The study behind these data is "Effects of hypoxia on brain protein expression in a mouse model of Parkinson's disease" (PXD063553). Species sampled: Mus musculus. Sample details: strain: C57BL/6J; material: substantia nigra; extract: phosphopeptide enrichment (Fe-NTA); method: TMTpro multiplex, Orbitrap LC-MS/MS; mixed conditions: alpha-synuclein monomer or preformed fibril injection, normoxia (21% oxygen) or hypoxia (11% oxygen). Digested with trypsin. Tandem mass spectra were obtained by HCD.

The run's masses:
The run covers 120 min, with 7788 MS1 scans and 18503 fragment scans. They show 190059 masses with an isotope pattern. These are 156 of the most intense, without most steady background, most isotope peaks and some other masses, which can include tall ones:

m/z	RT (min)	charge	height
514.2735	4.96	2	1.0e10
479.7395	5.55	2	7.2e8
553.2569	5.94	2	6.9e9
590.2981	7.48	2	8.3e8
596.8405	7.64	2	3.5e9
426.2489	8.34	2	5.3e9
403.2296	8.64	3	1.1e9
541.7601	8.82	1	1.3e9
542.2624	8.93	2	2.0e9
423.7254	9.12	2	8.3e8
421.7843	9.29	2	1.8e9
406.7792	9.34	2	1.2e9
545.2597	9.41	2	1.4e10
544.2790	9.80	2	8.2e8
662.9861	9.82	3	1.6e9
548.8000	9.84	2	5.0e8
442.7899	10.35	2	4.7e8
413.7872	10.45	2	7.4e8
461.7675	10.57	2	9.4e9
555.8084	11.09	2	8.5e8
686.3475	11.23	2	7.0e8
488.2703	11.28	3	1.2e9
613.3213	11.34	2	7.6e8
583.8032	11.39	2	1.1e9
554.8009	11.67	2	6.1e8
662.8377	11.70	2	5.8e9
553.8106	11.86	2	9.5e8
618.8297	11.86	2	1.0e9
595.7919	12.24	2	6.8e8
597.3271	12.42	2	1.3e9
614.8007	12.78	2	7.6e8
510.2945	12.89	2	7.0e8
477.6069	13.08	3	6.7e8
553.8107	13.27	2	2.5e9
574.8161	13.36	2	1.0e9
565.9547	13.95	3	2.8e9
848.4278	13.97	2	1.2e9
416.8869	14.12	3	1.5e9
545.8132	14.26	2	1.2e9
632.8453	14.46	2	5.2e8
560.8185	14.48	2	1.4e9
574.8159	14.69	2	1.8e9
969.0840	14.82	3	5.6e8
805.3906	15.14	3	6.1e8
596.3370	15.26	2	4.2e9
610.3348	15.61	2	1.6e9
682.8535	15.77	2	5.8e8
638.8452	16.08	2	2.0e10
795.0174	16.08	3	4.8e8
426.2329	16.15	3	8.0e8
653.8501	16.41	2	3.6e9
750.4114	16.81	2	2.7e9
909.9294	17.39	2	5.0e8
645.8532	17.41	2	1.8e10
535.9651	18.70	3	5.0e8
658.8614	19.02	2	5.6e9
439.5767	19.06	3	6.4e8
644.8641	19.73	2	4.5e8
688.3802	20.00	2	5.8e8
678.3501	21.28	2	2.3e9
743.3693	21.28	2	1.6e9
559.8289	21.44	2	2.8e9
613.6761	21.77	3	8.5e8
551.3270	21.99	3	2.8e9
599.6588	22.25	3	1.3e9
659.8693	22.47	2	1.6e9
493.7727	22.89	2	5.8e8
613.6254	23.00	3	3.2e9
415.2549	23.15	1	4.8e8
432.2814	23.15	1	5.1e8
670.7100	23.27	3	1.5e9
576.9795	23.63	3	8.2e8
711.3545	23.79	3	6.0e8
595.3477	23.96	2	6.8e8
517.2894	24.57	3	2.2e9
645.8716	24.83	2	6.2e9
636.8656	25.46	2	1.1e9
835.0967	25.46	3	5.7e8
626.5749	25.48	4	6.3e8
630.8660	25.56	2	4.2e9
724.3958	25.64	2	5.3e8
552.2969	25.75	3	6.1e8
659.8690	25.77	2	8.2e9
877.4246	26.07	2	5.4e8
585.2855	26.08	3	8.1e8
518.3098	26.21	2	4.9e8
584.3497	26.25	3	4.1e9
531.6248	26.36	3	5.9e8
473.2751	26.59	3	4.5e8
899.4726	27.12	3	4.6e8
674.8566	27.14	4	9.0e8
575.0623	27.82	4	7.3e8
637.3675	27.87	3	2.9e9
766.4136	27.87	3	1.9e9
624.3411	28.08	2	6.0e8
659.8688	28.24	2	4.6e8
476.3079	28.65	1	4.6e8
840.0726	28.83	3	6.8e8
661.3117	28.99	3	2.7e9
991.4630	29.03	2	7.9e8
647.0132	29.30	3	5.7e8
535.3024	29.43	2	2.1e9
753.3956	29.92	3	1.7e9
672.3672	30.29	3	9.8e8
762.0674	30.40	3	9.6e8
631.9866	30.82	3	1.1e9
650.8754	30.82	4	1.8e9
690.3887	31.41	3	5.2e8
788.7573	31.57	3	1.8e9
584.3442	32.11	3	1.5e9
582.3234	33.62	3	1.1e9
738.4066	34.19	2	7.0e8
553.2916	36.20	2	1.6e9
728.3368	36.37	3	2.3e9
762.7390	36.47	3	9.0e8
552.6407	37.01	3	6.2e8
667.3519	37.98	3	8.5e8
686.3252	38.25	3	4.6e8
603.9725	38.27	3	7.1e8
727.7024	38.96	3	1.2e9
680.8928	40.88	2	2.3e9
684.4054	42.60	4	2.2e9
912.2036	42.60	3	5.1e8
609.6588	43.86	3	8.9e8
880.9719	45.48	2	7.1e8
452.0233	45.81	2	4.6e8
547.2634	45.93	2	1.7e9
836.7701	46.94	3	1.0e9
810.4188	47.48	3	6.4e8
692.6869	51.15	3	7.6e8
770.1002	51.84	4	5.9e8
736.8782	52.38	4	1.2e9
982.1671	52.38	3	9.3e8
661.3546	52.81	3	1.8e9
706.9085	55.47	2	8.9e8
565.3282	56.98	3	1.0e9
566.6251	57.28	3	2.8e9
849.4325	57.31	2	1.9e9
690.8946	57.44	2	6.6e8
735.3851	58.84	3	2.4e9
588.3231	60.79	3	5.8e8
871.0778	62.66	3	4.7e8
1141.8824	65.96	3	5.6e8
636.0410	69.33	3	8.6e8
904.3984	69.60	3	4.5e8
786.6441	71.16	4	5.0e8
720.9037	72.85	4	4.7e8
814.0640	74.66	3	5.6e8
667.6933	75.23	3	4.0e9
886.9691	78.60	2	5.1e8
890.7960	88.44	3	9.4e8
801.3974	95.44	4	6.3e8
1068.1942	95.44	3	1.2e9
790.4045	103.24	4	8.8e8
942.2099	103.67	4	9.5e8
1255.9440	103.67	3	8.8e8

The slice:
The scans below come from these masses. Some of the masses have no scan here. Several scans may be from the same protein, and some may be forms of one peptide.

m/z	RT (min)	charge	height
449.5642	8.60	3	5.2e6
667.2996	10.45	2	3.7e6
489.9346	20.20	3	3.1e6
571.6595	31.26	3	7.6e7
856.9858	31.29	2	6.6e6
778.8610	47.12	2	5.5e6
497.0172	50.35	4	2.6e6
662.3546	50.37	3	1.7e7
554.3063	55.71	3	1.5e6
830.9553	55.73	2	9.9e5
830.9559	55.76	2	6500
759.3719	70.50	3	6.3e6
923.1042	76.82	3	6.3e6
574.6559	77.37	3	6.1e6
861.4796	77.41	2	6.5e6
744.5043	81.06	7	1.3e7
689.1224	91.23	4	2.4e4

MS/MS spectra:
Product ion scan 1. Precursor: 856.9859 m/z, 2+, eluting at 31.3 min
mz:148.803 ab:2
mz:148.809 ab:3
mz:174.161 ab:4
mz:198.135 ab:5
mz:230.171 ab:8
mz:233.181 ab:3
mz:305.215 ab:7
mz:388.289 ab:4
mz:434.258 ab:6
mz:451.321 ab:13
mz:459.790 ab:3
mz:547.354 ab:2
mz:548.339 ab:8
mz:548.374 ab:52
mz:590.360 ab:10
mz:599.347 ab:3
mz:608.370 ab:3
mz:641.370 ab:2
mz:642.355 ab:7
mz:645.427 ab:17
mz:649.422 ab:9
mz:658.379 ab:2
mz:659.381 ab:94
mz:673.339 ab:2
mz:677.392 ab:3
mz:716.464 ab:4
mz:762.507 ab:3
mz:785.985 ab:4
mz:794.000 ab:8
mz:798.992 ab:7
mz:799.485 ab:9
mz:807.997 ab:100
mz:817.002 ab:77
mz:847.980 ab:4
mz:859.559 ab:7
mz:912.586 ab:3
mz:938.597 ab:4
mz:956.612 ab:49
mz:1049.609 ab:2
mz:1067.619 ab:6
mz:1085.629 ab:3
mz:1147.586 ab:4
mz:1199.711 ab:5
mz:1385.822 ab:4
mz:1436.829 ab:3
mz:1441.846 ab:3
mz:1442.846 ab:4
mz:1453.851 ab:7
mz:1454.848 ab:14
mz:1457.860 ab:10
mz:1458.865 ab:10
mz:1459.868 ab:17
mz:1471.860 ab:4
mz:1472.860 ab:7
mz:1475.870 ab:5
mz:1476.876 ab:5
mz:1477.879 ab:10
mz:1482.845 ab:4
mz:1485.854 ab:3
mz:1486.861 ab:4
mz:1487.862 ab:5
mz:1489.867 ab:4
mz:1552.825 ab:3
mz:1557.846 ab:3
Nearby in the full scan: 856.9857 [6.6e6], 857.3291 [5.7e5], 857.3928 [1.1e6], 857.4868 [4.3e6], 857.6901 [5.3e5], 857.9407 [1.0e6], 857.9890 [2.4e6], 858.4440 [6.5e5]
Assignments: 451.321 [y1]; 548.374 [y2]; 649.422 [y3]; 762.507 [y4]; 859.559 [y5]; 956.612 [y6]; 434.258 [b1]; 590.360 [b2]; 938.597 [y6-H2O]; 659.381 [b3-H3PO4]; 1067.619 [b7-H3PO4]; 1147.586 [b7-H2O]; 807.997 [parent-H3PO4 2+]; 847.980 [parent-H2O 2+]; 305.215 [cleaved tag]
Match: (+304.21)-ERS(+79.97)PPLTPK(+304.21), confident
Source protein: Jouberin (Ahi1, Q8K3E5)

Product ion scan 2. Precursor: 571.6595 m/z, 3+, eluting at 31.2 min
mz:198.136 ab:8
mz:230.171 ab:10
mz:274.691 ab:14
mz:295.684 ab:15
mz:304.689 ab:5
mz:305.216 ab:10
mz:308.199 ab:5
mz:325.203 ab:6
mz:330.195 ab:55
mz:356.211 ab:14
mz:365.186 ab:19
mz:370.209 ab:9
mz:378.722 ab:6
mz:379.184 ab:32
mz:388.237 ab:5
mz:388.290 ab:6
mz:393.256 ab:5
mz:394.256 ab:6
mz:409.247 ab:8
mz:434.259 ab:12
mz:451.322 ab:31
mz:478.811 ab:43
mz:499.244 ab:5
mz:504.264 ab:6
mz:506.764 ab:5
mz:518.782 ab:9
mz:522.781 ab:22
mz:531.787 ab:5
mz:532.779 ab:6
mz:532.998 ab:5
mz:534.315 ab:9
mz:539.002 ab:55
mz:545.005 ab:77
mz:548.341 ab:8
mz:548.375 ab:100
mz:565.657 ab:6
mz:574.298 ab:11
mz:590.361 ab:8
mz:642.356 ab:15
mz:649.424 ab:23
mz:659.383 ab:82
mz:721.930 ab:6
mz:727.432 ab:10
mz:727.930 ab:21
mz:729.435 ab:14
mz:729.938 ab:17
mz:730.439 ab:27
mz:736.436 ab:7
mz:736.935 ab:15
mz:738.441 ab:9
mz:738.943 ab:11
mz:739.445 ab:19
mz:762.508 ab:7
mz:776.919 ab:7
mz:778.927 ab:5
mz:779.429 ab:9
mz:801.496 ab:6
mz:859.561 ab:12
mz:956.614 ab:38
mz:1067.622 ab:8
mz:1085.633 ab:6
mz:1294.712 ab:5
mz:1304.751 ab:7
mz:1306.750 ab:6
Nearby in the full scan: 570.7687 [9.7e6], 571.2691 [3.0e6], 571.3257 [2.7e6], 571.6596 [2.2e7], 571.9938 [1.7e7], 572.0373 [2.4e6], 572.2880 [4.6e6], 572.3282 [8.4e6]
Same neutral mass as scan 1, at another charge and at about the same time. Recurring here: that scan's b1, b2, y1, y2, y3, y4, y5 and y6.
Assignments: 451.322 [y1]; 548.375 [y2]; 274.691 [y2 2+]; 649.424 [y3]; 762.508 [y4]; 859.561 [y5]; 956.614 [y6]; 478.811 [y6 2+]; 434.259 [b1]; 590.361 [b2]; 295.684 [b2 2+]; 379.184 [b3 2+]; 532.779 [b6 2+]; 659.383 [b3-H3PO4]; 330.195 [b3-H3PO4 2+]; 378.722 [b4-H3PO4 2+]; 1067.622 [b7-H3PO4]; 534.315 [b7-H3PO4 2+]; 574.298 [b7-H2O 2+]; 539.002 [parent-H3PO4 3+]; 565.657 [parent-H2O 3+]; 308.199 [int(PPL)]; 409.247 [int(PPLT)]; 305.216 [cleaved tag]
Match: (+304.21)-ERS(+79.97)PPLTPK(+304.21), confident
Source protein: Jouberin (Ahi1, Q8K3E5)

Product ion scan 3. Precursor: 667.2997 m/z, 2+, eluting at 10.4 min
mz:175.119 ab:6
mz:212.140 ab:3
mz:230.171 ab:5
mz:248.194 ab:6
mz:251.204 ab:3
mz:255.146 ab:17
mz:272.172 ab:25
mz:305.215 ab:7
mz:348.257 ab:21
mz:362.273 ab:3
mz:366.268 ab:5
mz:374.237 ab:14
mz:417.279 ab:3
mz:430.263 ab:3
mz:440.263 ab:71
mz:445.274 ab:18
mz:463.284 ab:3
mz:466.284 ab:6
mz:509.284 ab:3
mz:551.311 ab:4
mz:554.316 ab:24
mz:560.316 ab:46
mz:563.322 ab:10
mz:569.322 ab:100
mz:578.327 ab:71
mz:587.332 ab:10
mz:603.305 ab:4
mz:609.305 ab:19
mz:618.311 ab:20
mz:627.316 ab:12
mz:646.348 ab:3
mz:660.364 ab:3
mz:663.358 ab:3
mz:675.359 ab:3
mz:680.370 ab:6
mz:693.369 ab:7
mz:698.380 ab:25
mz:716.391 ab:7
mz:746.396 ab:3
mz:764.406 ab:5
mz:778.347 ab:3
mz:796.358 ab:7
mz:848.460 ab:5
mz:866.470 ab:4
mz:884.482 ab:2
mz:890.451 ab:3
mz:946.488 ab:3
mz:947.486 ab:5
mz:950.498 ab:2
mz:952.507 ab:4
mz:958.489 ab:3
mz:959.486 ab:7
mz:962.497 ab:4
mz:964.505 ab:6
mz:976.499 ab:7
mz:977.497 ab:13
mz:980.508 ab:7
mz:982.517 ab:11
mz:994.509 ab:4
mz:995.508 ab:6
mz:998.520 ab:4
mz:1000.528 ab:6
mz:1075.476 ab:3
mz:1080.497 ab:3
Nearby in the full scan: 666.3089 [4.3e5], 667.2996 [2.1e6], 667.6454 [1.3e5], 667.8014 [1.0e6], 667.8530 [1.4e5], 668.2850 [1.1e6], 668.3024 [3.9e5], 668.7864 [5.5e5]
Assignments: 175.119 [y1]; 272.172 [y2]; 440.263 [y4]; 255.146 [y2-NH3]; 509.284 [y5-H3PO4]; 693.369 [y7-H3PO4]; 764.406 [y8-H3PO4]; 445.274 [b2-H3PO4]; 796.358 [b5-H3PO4]; 618.311 [parent-H3PO4 2+]; 305.215 [cleaved tag]
Match: (+304.21)-S(+79.97)APSS(+79.97)PAPR, tentative; or (+304.21)-S(+79.97)APS(+79.97)SPAPR, tentative
The doubt is over which residue is modified.
Source protein: DENN domain-containing protein 4B (Dennd4b, Q3U1Y4)

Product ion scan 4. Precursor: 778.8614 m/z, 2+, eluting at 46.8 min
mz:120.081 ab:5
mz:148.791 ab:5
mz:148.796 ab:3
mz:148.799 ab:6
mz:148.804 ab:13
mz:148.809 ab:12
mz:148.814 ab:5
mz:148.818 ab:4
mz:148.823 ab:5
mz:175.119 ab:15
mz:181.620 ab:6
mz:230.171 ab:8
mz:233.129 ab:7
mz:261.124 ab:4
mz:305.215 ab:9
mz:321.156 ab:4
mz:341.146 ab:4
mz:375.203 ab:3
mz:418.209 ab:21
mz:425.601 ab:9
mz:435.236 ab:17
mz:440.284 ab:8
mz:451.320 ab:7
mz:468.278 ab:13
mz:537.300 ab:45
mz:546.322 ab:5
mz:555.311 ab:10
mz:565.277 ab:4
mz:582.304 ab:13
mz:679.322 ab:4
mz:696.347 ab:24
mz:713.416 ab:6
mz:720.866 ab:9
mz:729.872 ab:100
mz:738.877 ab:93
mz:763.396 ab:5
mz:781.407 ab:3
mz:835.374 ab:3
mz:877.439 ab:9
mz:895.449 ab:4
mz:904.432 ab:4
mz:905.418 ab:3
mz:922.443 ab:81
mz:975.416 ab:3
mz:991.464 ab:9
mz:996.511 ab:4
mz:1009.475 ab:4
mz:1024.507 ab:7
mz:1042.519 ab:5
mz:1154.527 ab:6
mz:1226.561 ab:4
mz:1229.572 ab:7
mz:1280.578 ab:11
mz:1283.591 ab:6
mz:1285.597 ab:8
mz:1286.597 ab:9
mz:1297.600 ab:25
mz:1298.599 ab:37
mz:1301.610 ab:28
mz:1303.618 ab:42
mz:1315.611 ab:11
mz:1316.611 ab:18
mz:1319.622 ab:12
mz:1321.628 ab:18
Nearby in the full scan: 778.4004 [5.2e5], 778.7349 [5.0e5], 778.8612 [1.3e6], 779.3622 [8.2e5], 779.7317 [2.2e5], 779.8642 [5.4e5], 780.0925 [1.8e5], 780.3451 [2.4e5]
Assignments: 175.119 [y1]; 435.236 [y3]; 582.304 [y4]; 696.347 [y5]; 922.443 [y7]; 468.278 [b1]; 975.416 [b5]; 321.156 [y2-NH3]; 418.209 [y3-NH3]; 565.277 [y4-NH3]; 679.322 [y5-NH3]; 904.432 [y7-H2O]; 905.418 [y7-NH3]; 991.464 [y8-H3PO4]; 537.300 [b2-H3PO4]; 763.396 [b4-H3PO4]; 877.439 [b5-H3PO4]; 1024.507 [b6-H3PO4]; 440.284 [a1]; 729.872 [parent-H3PO4 2+]; 233.129 [int(PY-CO)]; 261.124 [int(PY)]; 341.146 [int(PEN)]; 120.081 [imm(F)]; 305.215 [cleaved tag]
Match: (+304.21)-YS(+79.97)PENFPYR, confident
Source protein: Tubulin-specific chaperone cofactor E-like protein (Tbcel, Q8C5W3)

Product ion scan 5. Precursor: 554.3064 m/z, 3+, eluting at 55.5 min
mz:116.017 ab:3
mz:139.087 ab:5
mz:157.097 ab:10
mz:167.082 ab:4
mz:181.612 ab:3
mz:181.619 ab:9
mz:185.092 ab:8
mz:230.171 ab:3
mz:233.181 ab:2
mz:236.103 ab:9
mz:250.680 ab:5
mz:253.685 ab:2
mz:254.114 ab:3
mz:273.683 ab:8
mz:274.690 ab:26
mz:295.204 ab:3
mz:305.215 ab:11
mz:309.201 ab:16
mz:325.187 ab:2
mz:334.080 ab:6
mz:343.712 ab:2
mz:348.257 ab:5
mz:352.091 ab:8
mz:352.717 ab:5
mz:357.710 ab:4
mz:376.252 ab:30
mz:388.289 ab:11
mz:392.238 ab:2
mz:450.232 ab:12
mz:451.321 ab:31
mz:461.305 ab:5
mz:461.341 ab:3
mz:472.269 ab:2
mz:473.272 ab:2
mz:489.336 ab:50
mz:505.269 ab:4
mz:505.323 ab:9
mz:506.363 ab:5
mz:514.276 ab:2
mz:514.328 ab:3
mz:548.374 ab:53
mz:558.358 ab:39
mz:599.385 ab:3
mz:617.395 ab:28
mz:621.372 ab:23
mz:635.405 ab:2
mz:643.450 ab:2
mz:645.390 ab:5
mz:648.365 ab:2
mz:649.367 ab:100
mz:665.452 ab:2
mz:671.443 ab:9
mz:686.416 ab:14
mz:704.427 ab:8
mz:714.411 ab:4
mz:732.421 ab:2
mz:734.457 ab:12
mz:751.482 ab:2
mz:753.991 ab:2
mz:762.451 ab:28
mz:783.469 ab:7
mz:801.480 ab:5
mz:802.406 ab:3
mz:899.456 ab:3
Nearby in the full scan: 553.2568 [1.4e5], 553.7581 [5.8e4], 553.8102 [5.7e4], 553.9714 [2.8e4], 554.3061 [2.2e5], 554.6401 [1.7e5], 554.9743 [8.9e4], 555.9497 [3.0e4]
Assignments: 451.321 [y1]; 548.374 [y2]; 274.690 [y2 2+]; 802.406 [y4]; 899.456 [y5]; 450.232 [y5 2+]; 376.252 [b1]; 489.336 [b2]; 649.367 [b3]; 762.451 [b4]; 617.395 [y3-H3PO4]; 309.201 [y3-H3PO4 2+]; 704.427 [y4-H3PO4]; 352.717 [y4-H3PO4 2+]; 801.480 [y5-H3PO4]; 348.257 [a1]; 461.341 [a2]; 621.372 [a3]; 734.457 [a4]; 157.097 [int(PS-CO)]; 167.082 [int(PS-H2O)]; 185.092 [int(PS)]; 334.080 [int(PSS(+79.97)-H2O)]; 352.091 [int(PSS(+79.97))]; 305.215 [cleaved tag]
Match: (+304.21)-ALC(+57.02)IPSS(+79.97)PK(+304.21), fairly confident; or (+304.21)-ALC(+57.02)IPS(+79.97)SPK(+304.21), doubtful
The doubt is over which residue is modified.
Source protein: Metabotropic glutamate receptor 5 (Grm5, Q3UVX5)

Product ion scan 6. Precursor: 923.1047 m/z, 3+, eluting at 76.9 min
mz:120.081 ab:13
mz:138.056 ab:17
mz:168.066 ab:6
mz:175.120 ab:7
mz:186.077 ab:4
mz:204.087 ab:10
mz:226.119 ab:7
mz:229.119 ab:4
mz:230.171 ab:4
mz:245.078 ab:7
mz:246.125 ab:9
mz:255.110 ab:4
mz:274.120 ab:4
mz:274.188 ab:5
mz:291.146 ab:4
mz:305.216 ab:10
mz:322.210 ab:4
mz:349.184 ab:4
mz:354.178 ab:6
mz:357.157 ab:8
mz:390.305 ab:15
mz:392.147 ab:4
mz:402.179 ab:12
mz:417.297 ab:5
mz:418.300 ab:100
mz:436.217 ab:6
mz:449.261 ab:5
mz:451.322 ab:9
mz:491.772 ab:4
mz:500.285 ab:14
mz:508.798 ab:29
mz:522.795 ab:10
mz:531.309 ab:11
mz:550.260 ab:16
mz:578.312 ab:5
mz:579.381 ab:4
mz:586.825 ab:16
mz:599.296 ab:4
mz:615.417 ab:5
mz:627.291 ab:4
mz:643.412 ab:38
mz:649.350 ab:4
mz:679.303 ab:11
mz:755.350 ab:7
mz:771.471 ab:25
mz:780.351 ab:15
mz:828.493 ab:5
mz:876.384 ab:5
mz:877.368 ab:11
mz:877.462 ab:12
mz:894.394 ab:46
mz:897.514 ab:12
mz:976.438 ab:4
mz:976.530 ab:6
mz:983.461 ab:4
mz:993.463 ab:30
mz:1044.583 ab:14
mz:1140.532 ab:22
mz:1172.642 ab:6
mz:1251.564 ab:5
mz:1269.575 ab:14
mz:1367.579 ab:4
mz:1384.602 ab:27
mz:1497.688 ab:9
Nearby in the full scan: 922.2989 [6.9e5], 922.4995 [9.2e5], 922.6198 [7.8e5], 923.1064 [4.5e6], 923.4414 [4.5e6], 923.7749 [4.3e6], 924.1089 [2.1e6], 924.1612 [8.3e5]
Assignments: 175.120 [y1]; 349.184 [y3]; 436.217 [y4]; 550.260 [y5]; 679.303 [y6]; 780.351 [y7]; 894.394 [y8]; 993.463 [y9]; 1140.532 [y10]; 1269.575 [y11]; 1384.602 [y12]; 1497.688 [y13]; 418.300 [b1]; 643.412 [b3]; 771.471 [b4]; 828.493 [b5]; 876.384 [y8-H2O]; 877.368 [y8-NH3]; 976.438 [y9-NH3]; 1251.564 [y11-H2O]; 1367.579 [y12-NH3]; 897.514 [b6-H3PO4]; 1044.583 [b7-H3PO4]; 1172.642 [b8-H3PO4]; 390.305 [a1]; 615.417 [a3]; 226.119 [int(PQ)]; 229.119 [int(ID)]; 245.078 [int(DE)]; 354.178 [int(PQQ)]; 392.147 [int(DEF)]; 120.081 [imm(F)]; 305.216 [cleaved tag]
Match: (+304.21)-LPQQGS(+79.97)FQIDEFVNTENSSSR, confident
Source protein: Jouberin (Ahi1, Q8K3E5)

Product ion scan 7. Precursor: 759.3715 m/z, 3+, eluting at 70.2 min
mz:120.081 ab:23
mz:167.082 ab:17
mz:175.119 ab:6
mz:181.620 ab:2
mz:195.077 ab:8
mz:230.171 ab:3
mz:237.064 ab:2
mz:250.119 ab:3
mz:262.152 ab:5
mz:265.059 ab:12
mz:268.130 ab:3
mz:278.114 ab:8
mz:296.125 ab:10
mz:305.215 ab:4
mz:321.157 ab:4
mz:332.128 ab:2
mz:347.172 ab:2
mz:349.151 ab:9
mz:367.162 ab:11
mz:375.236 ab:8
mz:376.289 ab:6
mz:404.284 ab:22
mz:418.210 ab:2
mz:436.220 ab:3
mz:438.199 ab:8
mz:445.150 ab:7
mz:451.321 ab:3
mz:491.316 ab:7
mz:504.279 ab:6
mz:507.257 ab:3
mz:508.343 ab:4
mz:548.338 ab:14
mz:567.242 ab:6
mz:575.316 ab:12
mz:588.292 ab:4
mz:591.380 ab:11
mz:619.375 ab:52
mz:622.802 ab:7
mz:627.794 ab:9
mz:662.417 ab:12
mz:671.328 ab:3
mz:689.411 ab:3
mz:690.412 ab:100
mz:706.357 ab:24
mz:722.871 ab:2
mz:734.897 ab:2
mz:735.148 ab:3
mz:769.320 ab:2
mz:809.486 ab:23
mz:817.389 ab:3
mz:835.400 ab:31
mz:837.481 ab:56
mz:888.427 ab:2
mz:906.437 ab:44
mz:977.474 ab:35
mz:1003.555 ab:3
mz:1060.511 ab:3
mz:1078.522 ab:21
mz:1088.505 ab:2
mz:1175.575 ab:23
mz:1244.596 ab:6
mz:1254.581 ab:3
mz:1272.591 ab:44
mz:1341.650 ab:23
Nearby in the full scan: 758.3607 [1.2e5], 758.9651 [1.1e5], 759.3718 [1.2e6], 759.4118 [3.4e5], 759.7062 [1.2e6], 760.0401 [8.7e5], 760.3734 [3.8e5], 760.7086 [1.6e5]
Assignments: 175.119 [y1]; 262.152 [y2]; 375.236 [y3]; 504.279 [y4]; 575.316 [y5]; 706.357 [y6]; 835.400 [y7]; 906.437 [y8]; 977.474 [y9]; 1078.522 [y10]; 1175.575 [y11]; 588.292 [y11 2+]; 404.284 [b1]; 491.316 [b2]; 548.338 [b3]; 619.375 [b4]; 690.412 [b5]; 837.481 [b6]; 817.389 [y7-H2O]; 888.427 [y8-H2O]; 1060.511 [y10-H2O]; 1244.596 [y12-H3PO4]; 622.802 [y12-H3PO4 2+]; 1341.650 [y13-H3PO4]; 671.328 [y13-H3PO4 2+]; 1003.555 [b8-H3PO4]; 376.289 [a1]; 591.380 [a4]; 662.417 [a5]; 809.486 [a6]; 237.064 [int(PS(+79.97)-CO)]; 265.059 [int(PS(+79.97))]; 332.128 [int(AEM)]; 347.172 [int(GAAF)]; 120.081 [imm(F)]; 305.215 [cleaved tag]
Match: (+304.21)-VSGAAFPS(+79.97)PTAAEMAEISR, confident
Source protein: Mitochondrial fission factor (Mff, A0A1S6GWG0)

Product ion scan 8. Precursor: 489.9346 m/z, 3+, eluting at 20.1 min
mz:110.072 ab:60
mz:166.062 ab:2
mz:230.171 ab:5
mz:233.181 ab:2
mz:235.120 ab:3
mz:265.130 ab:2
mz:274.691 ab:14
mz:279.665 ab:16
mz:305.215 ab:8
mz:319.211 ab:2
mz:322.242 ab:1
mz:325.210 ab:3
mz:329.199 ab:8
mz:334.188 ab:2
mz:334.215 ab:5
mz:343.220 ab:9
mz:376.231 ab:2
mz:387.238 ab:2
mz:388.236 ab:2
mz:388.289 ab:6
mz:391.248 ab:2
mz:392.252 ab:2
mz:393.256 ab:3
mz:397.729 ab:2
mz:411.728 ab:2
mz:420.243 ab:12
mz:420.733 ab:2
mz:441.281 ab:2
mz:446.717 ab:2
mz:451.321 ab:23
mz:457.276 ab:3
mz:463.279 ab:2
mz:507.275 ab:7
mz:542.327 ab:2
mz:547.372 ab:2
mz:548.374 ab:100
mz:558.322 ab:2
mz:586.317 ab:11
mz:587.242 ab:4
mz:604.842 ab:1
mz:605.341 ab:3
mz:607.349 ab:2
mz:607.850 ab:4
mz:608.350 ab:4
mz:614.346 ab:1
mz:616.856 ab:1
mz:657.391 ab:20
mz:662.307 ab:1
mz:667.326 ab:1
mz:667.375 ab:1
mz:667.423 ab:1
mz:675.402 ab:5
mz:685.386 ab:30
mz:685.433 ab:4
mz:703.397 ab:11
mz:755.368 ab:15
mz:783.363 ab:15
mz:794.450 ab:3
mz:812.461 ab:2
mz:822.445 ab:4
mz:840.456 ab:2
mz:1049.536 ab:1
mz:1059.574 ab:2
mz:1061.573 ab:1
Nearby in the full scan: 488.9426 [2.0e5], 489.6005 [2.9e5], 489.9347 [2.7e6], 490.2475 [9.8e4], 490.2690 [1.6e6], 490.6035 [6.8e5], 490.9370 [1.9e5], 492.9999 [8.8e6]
Assignments: 451.321 [y1]; 548.374 [y2]; 274.691 [y2 2+]; 685.433 [y3]; 343.220 [y3 2+]; 441.281 [y5 2+]; 420.243 [b1]; 587.242 [b2]; 783.363 [b4]; 667.423 [y3-H2O]; 586.317 [b3-H3PO4]; 685.386 [b4-H3PO4]; 822.445 [b5-H3PO4]; 411.728 [b5-H3PO4 2+]; 392.252 [a1]; 755.368 [a4]; 457.276 [parent-H3PO4 3+]; 235.120 [int(HP)]; 334.188 [int(PVH)]; 110.072 [imm(H)]; 305.215 [cleaved tag]
Match: (+304.21)-DS(+79.97)PVHPK(+304.21), confident
Source protein: Jouberin (Ahi1, Q8K3E5)

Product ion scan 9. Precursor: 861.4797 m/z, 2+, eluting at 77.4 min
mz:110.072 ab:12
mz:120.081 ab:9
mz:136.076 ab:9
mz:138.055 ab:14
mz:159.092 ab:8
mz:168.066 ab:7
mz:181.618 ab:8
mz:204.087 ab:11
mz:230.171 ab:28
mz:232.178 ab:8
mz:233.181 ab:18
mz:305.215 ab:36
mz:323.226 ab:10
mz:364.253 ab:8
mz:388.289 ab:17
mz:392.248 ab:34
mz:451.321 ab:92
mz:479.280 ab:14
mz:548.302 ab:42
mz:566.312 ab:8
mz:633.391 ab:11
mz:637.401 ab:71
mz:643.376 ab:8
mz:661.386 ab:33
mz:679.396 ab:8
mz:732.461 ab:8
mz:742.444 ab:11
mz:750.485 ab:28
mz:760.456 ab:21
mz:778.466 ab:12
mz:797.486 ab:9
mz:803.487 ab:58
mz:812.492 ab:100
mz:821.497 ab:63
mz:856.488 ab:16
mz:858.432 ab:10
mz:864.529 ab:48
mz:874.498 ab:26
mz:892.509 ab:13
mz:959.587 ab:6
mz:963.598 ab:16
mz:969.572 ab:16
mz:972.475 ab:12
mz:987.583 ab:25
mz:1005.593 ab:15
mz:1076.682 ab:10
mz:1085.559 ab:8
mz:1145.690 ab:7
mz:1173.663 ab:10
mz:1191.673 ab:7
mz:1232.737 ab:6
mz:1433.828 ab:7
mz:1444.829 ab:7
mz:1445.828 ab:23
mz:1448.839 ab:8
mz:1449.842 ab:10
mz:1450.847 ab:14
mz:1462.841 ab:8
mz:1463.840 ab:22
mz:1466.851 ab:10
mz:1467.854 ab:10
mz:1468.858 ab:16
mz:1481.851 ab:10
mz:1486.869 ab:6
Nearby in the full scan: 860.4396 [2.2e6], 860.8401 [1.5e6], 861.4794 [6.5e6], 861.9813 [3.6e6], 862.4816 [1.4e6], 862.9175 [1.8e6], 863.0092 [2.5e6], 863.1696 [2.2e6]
Assignments: 451.321 [y1]; 637.401 [y2]; 750.485 [y3]; 864.529 [y4]; 963.598 [y5]; 1076.682 [y6]; 392.248 [b1]; 479.280 [b2]; 858.432 [b5]; 972.475 [b6]; 1085.559 [b7]; 1232.737 [y8-H3PO4]; 548.302 [b3-H3PO4]; 661.386 [b4-H3PO4]; 760.456 [b5-H3PO4]; 874.498 [b6-H3PO4]; 987.583 [b7-H3PO4]; 1173.663 [b8-H3PO4]; 364.253 [a1]; 812.492 [parent-H3PO4 2+]; 159.092 [imm(W)]; 305.215 [cleaved tag]
Match: (+304.21)-SSS(+79.97)LVNLWK(+304.21), confident
Source protein: Metabotropic glutamate receptor 5 (Grm5, Q3UVX5)

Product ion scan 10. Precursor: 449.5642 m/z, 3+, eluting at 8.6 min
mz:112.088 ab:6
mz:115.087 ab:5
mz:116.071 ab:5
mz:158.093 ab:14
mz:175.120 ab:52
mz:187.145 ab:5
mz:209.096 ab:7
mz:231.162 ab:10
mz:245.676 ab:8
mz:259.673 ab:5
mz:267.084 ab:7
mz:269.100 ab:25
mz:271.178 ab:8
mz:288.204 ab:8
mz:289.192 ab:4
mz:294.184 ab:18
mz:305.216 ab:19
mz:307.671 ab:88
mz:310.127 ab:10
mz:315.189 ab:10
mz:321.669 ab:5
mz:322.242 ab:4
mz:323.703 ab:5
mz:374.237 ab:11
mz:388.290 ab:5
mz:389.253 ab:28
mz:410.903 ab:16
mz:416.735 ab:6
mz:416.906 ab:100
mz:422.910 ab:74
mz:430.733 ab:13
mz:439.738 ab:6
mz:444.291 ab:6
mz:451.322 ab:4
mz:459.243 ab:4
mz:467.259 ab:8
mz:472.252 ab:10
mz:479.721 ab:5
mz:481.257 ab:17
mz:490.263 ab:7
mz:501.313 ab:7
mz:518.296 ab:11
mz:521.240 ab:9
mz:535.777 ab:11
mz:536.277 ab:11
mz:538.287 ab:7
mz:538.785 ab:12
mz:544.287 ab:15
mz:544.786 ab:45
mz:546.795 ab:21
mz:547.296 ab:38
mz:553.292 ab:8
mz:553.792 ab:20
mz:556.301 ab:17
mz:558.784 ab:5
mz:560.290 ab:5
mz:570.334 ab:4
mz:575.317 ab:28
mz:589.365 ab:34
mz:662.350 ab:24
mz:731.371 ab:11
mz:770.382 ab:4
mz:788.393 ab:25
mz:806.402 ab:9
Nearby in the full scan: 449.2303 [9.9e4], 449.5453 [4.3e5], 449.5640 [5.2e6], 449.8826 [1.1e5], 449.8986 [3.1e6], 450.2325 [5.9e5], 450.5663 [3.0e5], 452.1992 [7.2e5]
Assignments: 175.120 [y1]; 288.204 [y2]; 389.253 [y3]; 518.296 [y4]; 575.317 [y5]; 662.350 [y6]; 231.162 [b1 2+]; 259.673 [b2 2+]; 479.721 [b6 2+]; 158.093 [y1-NH3]; 271.178 [y2-NH3]; 731.371 [y7-H3PO4]; 788.393 [y8-H3PO4]; 501.313 [b2-NH3]; 294.184 [b3-H3PO4 2+]; 430.733 [b6-H3PO4 2+]; 481.257 [b7-H3PO4 2+]; 521.240 [b7-H2O 2+]; 416.906 [parent-H3PO4 3+]; 112.088 [imm(R-NH3)]; 305.216 [cleaved tag]
Match: (+304.21)-RGS(+79.97)SGETLR, confident
Source protein: Metabotropic glutamate receptor 5 (Grm5, Q3UVX5)

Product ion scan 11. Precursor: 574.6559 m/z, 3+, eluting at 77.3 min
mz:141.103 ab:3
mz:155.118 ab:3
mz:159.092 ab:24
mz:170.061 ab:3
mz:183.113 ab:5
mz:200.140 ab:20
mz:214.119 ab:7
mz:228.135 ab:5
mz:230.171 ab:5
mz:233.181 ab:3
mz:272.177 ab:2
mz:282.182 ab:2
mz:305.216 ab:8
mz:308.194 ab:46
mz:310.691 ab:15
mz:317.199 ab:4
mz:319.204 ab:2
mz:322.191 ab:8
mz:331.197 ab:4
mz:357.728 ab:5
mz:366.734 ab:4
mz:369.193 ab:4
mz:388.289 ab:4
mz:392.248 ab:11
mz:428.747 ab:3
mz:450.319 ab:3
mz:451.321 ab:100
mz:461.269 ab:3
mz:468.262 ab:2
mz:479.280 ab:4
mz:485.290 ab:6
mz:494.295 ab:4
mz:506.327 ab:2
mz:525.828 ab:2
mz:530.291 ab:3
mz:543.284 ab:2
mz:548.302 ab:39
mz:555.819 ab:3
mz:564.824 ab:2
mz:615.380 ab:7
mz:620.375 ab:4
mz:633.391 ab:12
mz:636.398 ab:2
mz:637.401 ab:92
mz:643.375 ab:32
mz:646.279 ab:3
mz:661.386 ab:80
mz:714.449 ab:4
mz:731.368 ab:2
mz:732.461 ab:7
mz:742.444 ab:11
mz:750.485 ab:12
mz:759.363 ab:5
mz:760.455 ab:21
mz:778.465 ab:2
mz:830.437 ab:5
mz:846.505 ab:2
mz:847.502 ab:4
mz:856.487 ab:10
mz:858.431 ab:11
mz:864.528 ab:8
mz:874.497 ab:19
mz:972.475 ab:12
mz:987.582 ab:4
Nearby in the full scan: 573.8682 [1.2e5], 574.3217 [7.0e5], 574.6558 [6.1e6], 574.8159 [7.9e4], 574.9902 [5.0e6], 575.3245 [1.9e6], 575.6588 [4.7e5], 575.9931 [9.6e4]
The same neutral mass as scan 9, at another charge and at about the same time. Shared peaks include scan 9's b1, b2, b5, b6, y1, y2, y3 and y4.
Assignments: 451.321 [y1]; 637.401 [y2]; 319.204 [y2 2+]; 750.485 [y3]; 864.528 [y4]; 392.248 [b1]; 479.280 [b2]; 646.279 [b3]; 759.363 [b4]; 858.431 [b5]; 972.475 [b6]; 620.375 [y2-NH3]; 310.691 [y2-NH3 2+]; 847.502 [y4-NH3]; 461.269 [b2-H2O]; 548.302 [b3-H3PO4]; 661.386 [b4-H3PO4]; 760.455 [b5-H3PO4]; 874.497 [b6-H3PO4]; 987.582 [b7-H3PO4]; 731.368 [a4]; 830.437 [a5]; 200.140 [int(NL-CO)]; 214.119 [int(VN)]; 228.135 [int(NL)]; 159.092 [imm(W)]; 305.216 [cleaved tag]
Match: (+304.21)-SSS(+79.97)LVNLWK(+304.21), fairly confident
Source protein: Metabotropic glutamate receptor 5 (Grm5, Q3UVX5)

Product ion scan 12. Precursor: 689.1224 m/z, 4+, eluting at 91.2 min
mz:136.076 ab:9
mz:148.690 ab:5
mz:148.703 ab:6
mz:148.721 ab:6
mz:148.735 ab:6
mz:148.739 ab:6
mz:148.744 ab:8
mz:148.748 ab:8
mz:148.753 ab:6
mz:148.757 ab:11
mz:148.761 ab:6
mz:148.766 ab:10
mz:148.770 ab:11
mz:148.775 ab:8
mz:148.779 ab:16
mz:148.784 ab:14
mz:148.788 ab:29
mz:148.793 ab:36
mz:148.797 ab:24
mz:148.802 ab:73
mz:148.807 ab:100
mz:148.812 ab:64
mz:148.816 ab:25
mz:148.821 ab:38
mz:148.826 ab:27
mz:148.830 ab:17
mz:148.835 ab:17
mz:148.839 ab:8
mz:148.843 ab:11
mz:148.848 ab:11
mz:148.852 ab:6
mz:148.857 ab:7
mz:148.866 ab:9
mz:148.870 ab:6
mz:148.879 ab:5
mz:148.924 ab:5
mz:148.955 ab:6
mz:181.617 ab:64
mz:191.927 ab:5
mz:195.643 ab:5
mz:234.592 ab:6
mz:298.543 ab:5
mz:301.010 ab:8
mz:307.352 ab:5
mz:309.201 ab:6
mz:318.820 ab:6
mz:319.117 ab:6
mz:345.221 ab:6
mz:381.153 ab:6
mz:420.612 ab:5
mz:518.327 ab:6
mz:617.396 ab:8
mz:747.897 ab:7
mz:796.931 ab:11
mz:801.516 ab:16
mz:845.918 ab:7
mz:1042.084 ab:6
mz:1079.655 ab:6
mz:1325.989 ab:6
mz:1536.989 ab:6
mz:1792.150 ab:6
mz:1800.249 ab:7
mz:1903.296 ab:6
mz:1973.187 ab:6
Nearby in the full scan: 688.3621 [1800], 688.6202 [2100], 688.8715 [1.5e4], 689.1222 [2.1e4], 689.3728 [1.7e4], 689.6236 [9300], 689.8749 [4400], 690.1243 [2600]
Assignments: none
Match: none found

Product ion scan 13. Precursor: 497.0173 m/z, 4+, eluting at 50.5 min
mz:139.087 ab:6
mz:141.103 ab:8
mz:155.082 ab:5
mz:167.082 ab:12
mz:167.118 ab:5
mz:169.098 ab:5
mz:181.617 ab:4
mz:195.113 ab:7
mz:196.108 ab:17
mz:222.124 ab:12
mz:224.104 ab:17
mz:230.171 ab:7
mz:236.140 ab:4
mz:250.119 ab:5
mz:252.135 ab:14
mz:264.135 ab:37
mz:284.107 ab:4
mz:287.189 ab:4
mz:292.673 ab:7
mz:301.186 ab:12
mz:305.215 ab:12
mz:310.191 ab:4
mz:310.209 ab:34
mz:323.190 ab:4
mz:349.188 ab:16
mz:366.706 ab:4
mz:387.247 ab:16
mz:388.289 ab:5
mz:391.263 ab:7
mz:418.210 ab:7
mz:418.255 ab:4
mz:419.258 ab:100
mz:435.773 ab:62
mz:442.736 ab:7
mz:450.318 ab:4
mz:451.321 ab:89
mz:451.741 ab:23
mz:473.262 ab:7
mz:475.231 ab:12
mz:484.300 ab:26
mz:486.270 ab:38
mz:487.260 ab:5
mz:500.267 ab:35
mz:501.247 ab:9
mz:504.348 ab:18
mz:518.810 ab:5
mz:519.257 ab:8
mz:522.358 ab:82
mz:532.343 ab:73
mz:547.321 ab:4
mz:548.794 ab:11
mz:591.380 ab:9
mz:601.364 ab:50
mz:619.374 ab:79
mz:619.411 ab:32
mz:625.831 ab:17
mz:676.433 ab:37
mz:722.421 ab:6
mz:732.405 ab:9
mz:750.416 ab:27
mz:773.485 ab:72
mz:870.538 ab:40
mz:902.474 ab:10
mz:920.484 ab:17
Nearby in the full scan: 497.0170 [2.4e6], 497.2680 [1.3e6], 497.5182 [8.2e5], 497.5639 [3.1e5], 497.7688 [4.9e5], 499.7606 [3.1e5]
Assignments: 451.321 [y1]; 522.358 [y2]; 619.411 [y3]; 310.209 [y3 2+]; 676.433 [y4]; 773.485 [y5]; 387.247 [y5 2+]; 870.538 [y6]; 435.773 [y6 2+]; 484.300 [y7 2+]; 419.258 [b1]; 532.343 [b2]; 619.374 [b3]; 750.416 [b4]; 518.810 [y8-H3PO4 2+]; 601.364 [b3-H2O]; 732.405 [b4-H2O]; 920.484 [b6-H3PO4]; 391.263 [a1]; 504.348 [a2]; 591.380 [a3]; 722.421 [a4]; 141.103 [int(PA-CO)]; 155.082 [int(PG)]; 167.118 [int(PP-CO)]; 169.098 [int(PA)]; 195.113 [int(PP)]; 252.135 [int(PPG)]; 349.188 [int(PPPG)]; 305.215 [cleaved tag]
Match: (+304.21)-NLSMTS(+79.97)PPPGPAK(+304.21), fairly confident; or (+304.21)-NLSMT(+79.97)SPPPGPAK(+304.21), doubtful
The doubt is over which residue is modified.
Source protein: Jouberin (Ahi1, Q8K3E5)

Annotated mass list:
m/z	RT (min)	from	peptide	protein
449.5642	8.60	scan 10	(+304.21)-RGS(+79.97)SGETLR	Grm5
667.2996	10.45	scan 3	(+304.21)-S(+79.97)APSS(+79.97)PAPR (site uncertain)	Dennd4b
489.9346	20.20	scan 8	(+304.21)-DS(+79.97)PVHPK(+304.21)	Ahi1
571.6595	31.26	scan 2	(+304.21)-ERS(+79.97)PPLTPK(+304.21)	Ahi1
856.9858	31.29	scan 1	(+304.21)-ERS(+79.97)PPLTPK(+304.21)	Ahi1
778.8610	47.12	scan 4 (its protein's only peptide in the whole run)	(+304.21)-YS(+79.97)PENFPYR	Tbcel (rests on one peptide)
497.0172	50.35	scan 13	(+304.21)-NLSMTS(+79.97)PPPGPAK(+304.21) (site uncertain)	Ahi1
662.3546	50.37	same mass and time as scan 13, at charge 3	(+304.21)-NLSMTS(+79.97)PPPGPAK(+304.21) (site uncertain)	Ahi1
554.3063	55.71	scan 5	(+304.21)-ALC(+57.02)IPSS(+79.97)PK(+304.21) (site uncertain)	Grm5
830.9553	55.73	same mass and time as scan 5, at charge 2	(+304.21)-ALC(+57.02)IPSS(+79.97)PK(+304.21) (site uncertain)	Grm5
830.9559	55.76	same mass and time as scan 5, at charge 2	(+304.21)-ALC(+57.02)IPSS(+79.97)PK(+304.21) (site uncertain)	Grm5
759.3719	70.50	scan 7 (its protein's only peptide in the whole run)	(+304.21)-VSGAAFPS(+79.97)PTAAEMAEISR	Mff (rests on one peptide)
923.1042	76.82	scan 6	(+304.21)-LPQQGS(+79.97)FQIDEFVNTENSSSR	Ahi1
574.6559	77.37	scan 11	(+304.21)-SSS(+79.97)LVNLWK(+304.21)	Grm5
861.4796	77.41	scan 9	(+304.21)-SSS(+79.97)LVNLWK(+304.21)	Grm5
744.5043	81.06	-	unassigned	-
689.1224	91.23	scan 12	unassigned	-

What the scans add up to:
- Scans 1, 2, 6, 8 and 13: 4 peptides of Jouberin (Ahi1, Q8K3E5). These scans cover residues 180-186, 805-825, 851-863 and 972-980 of its 1047 residues.
- Scans 5, 9, 10 and 11: 3 peptides of Metabotropic glutamate receptor 5 (Grm5, Q3UVX5). These scans cover residues 858-866, 868-876 and 1179-1187 of its 1203 residues.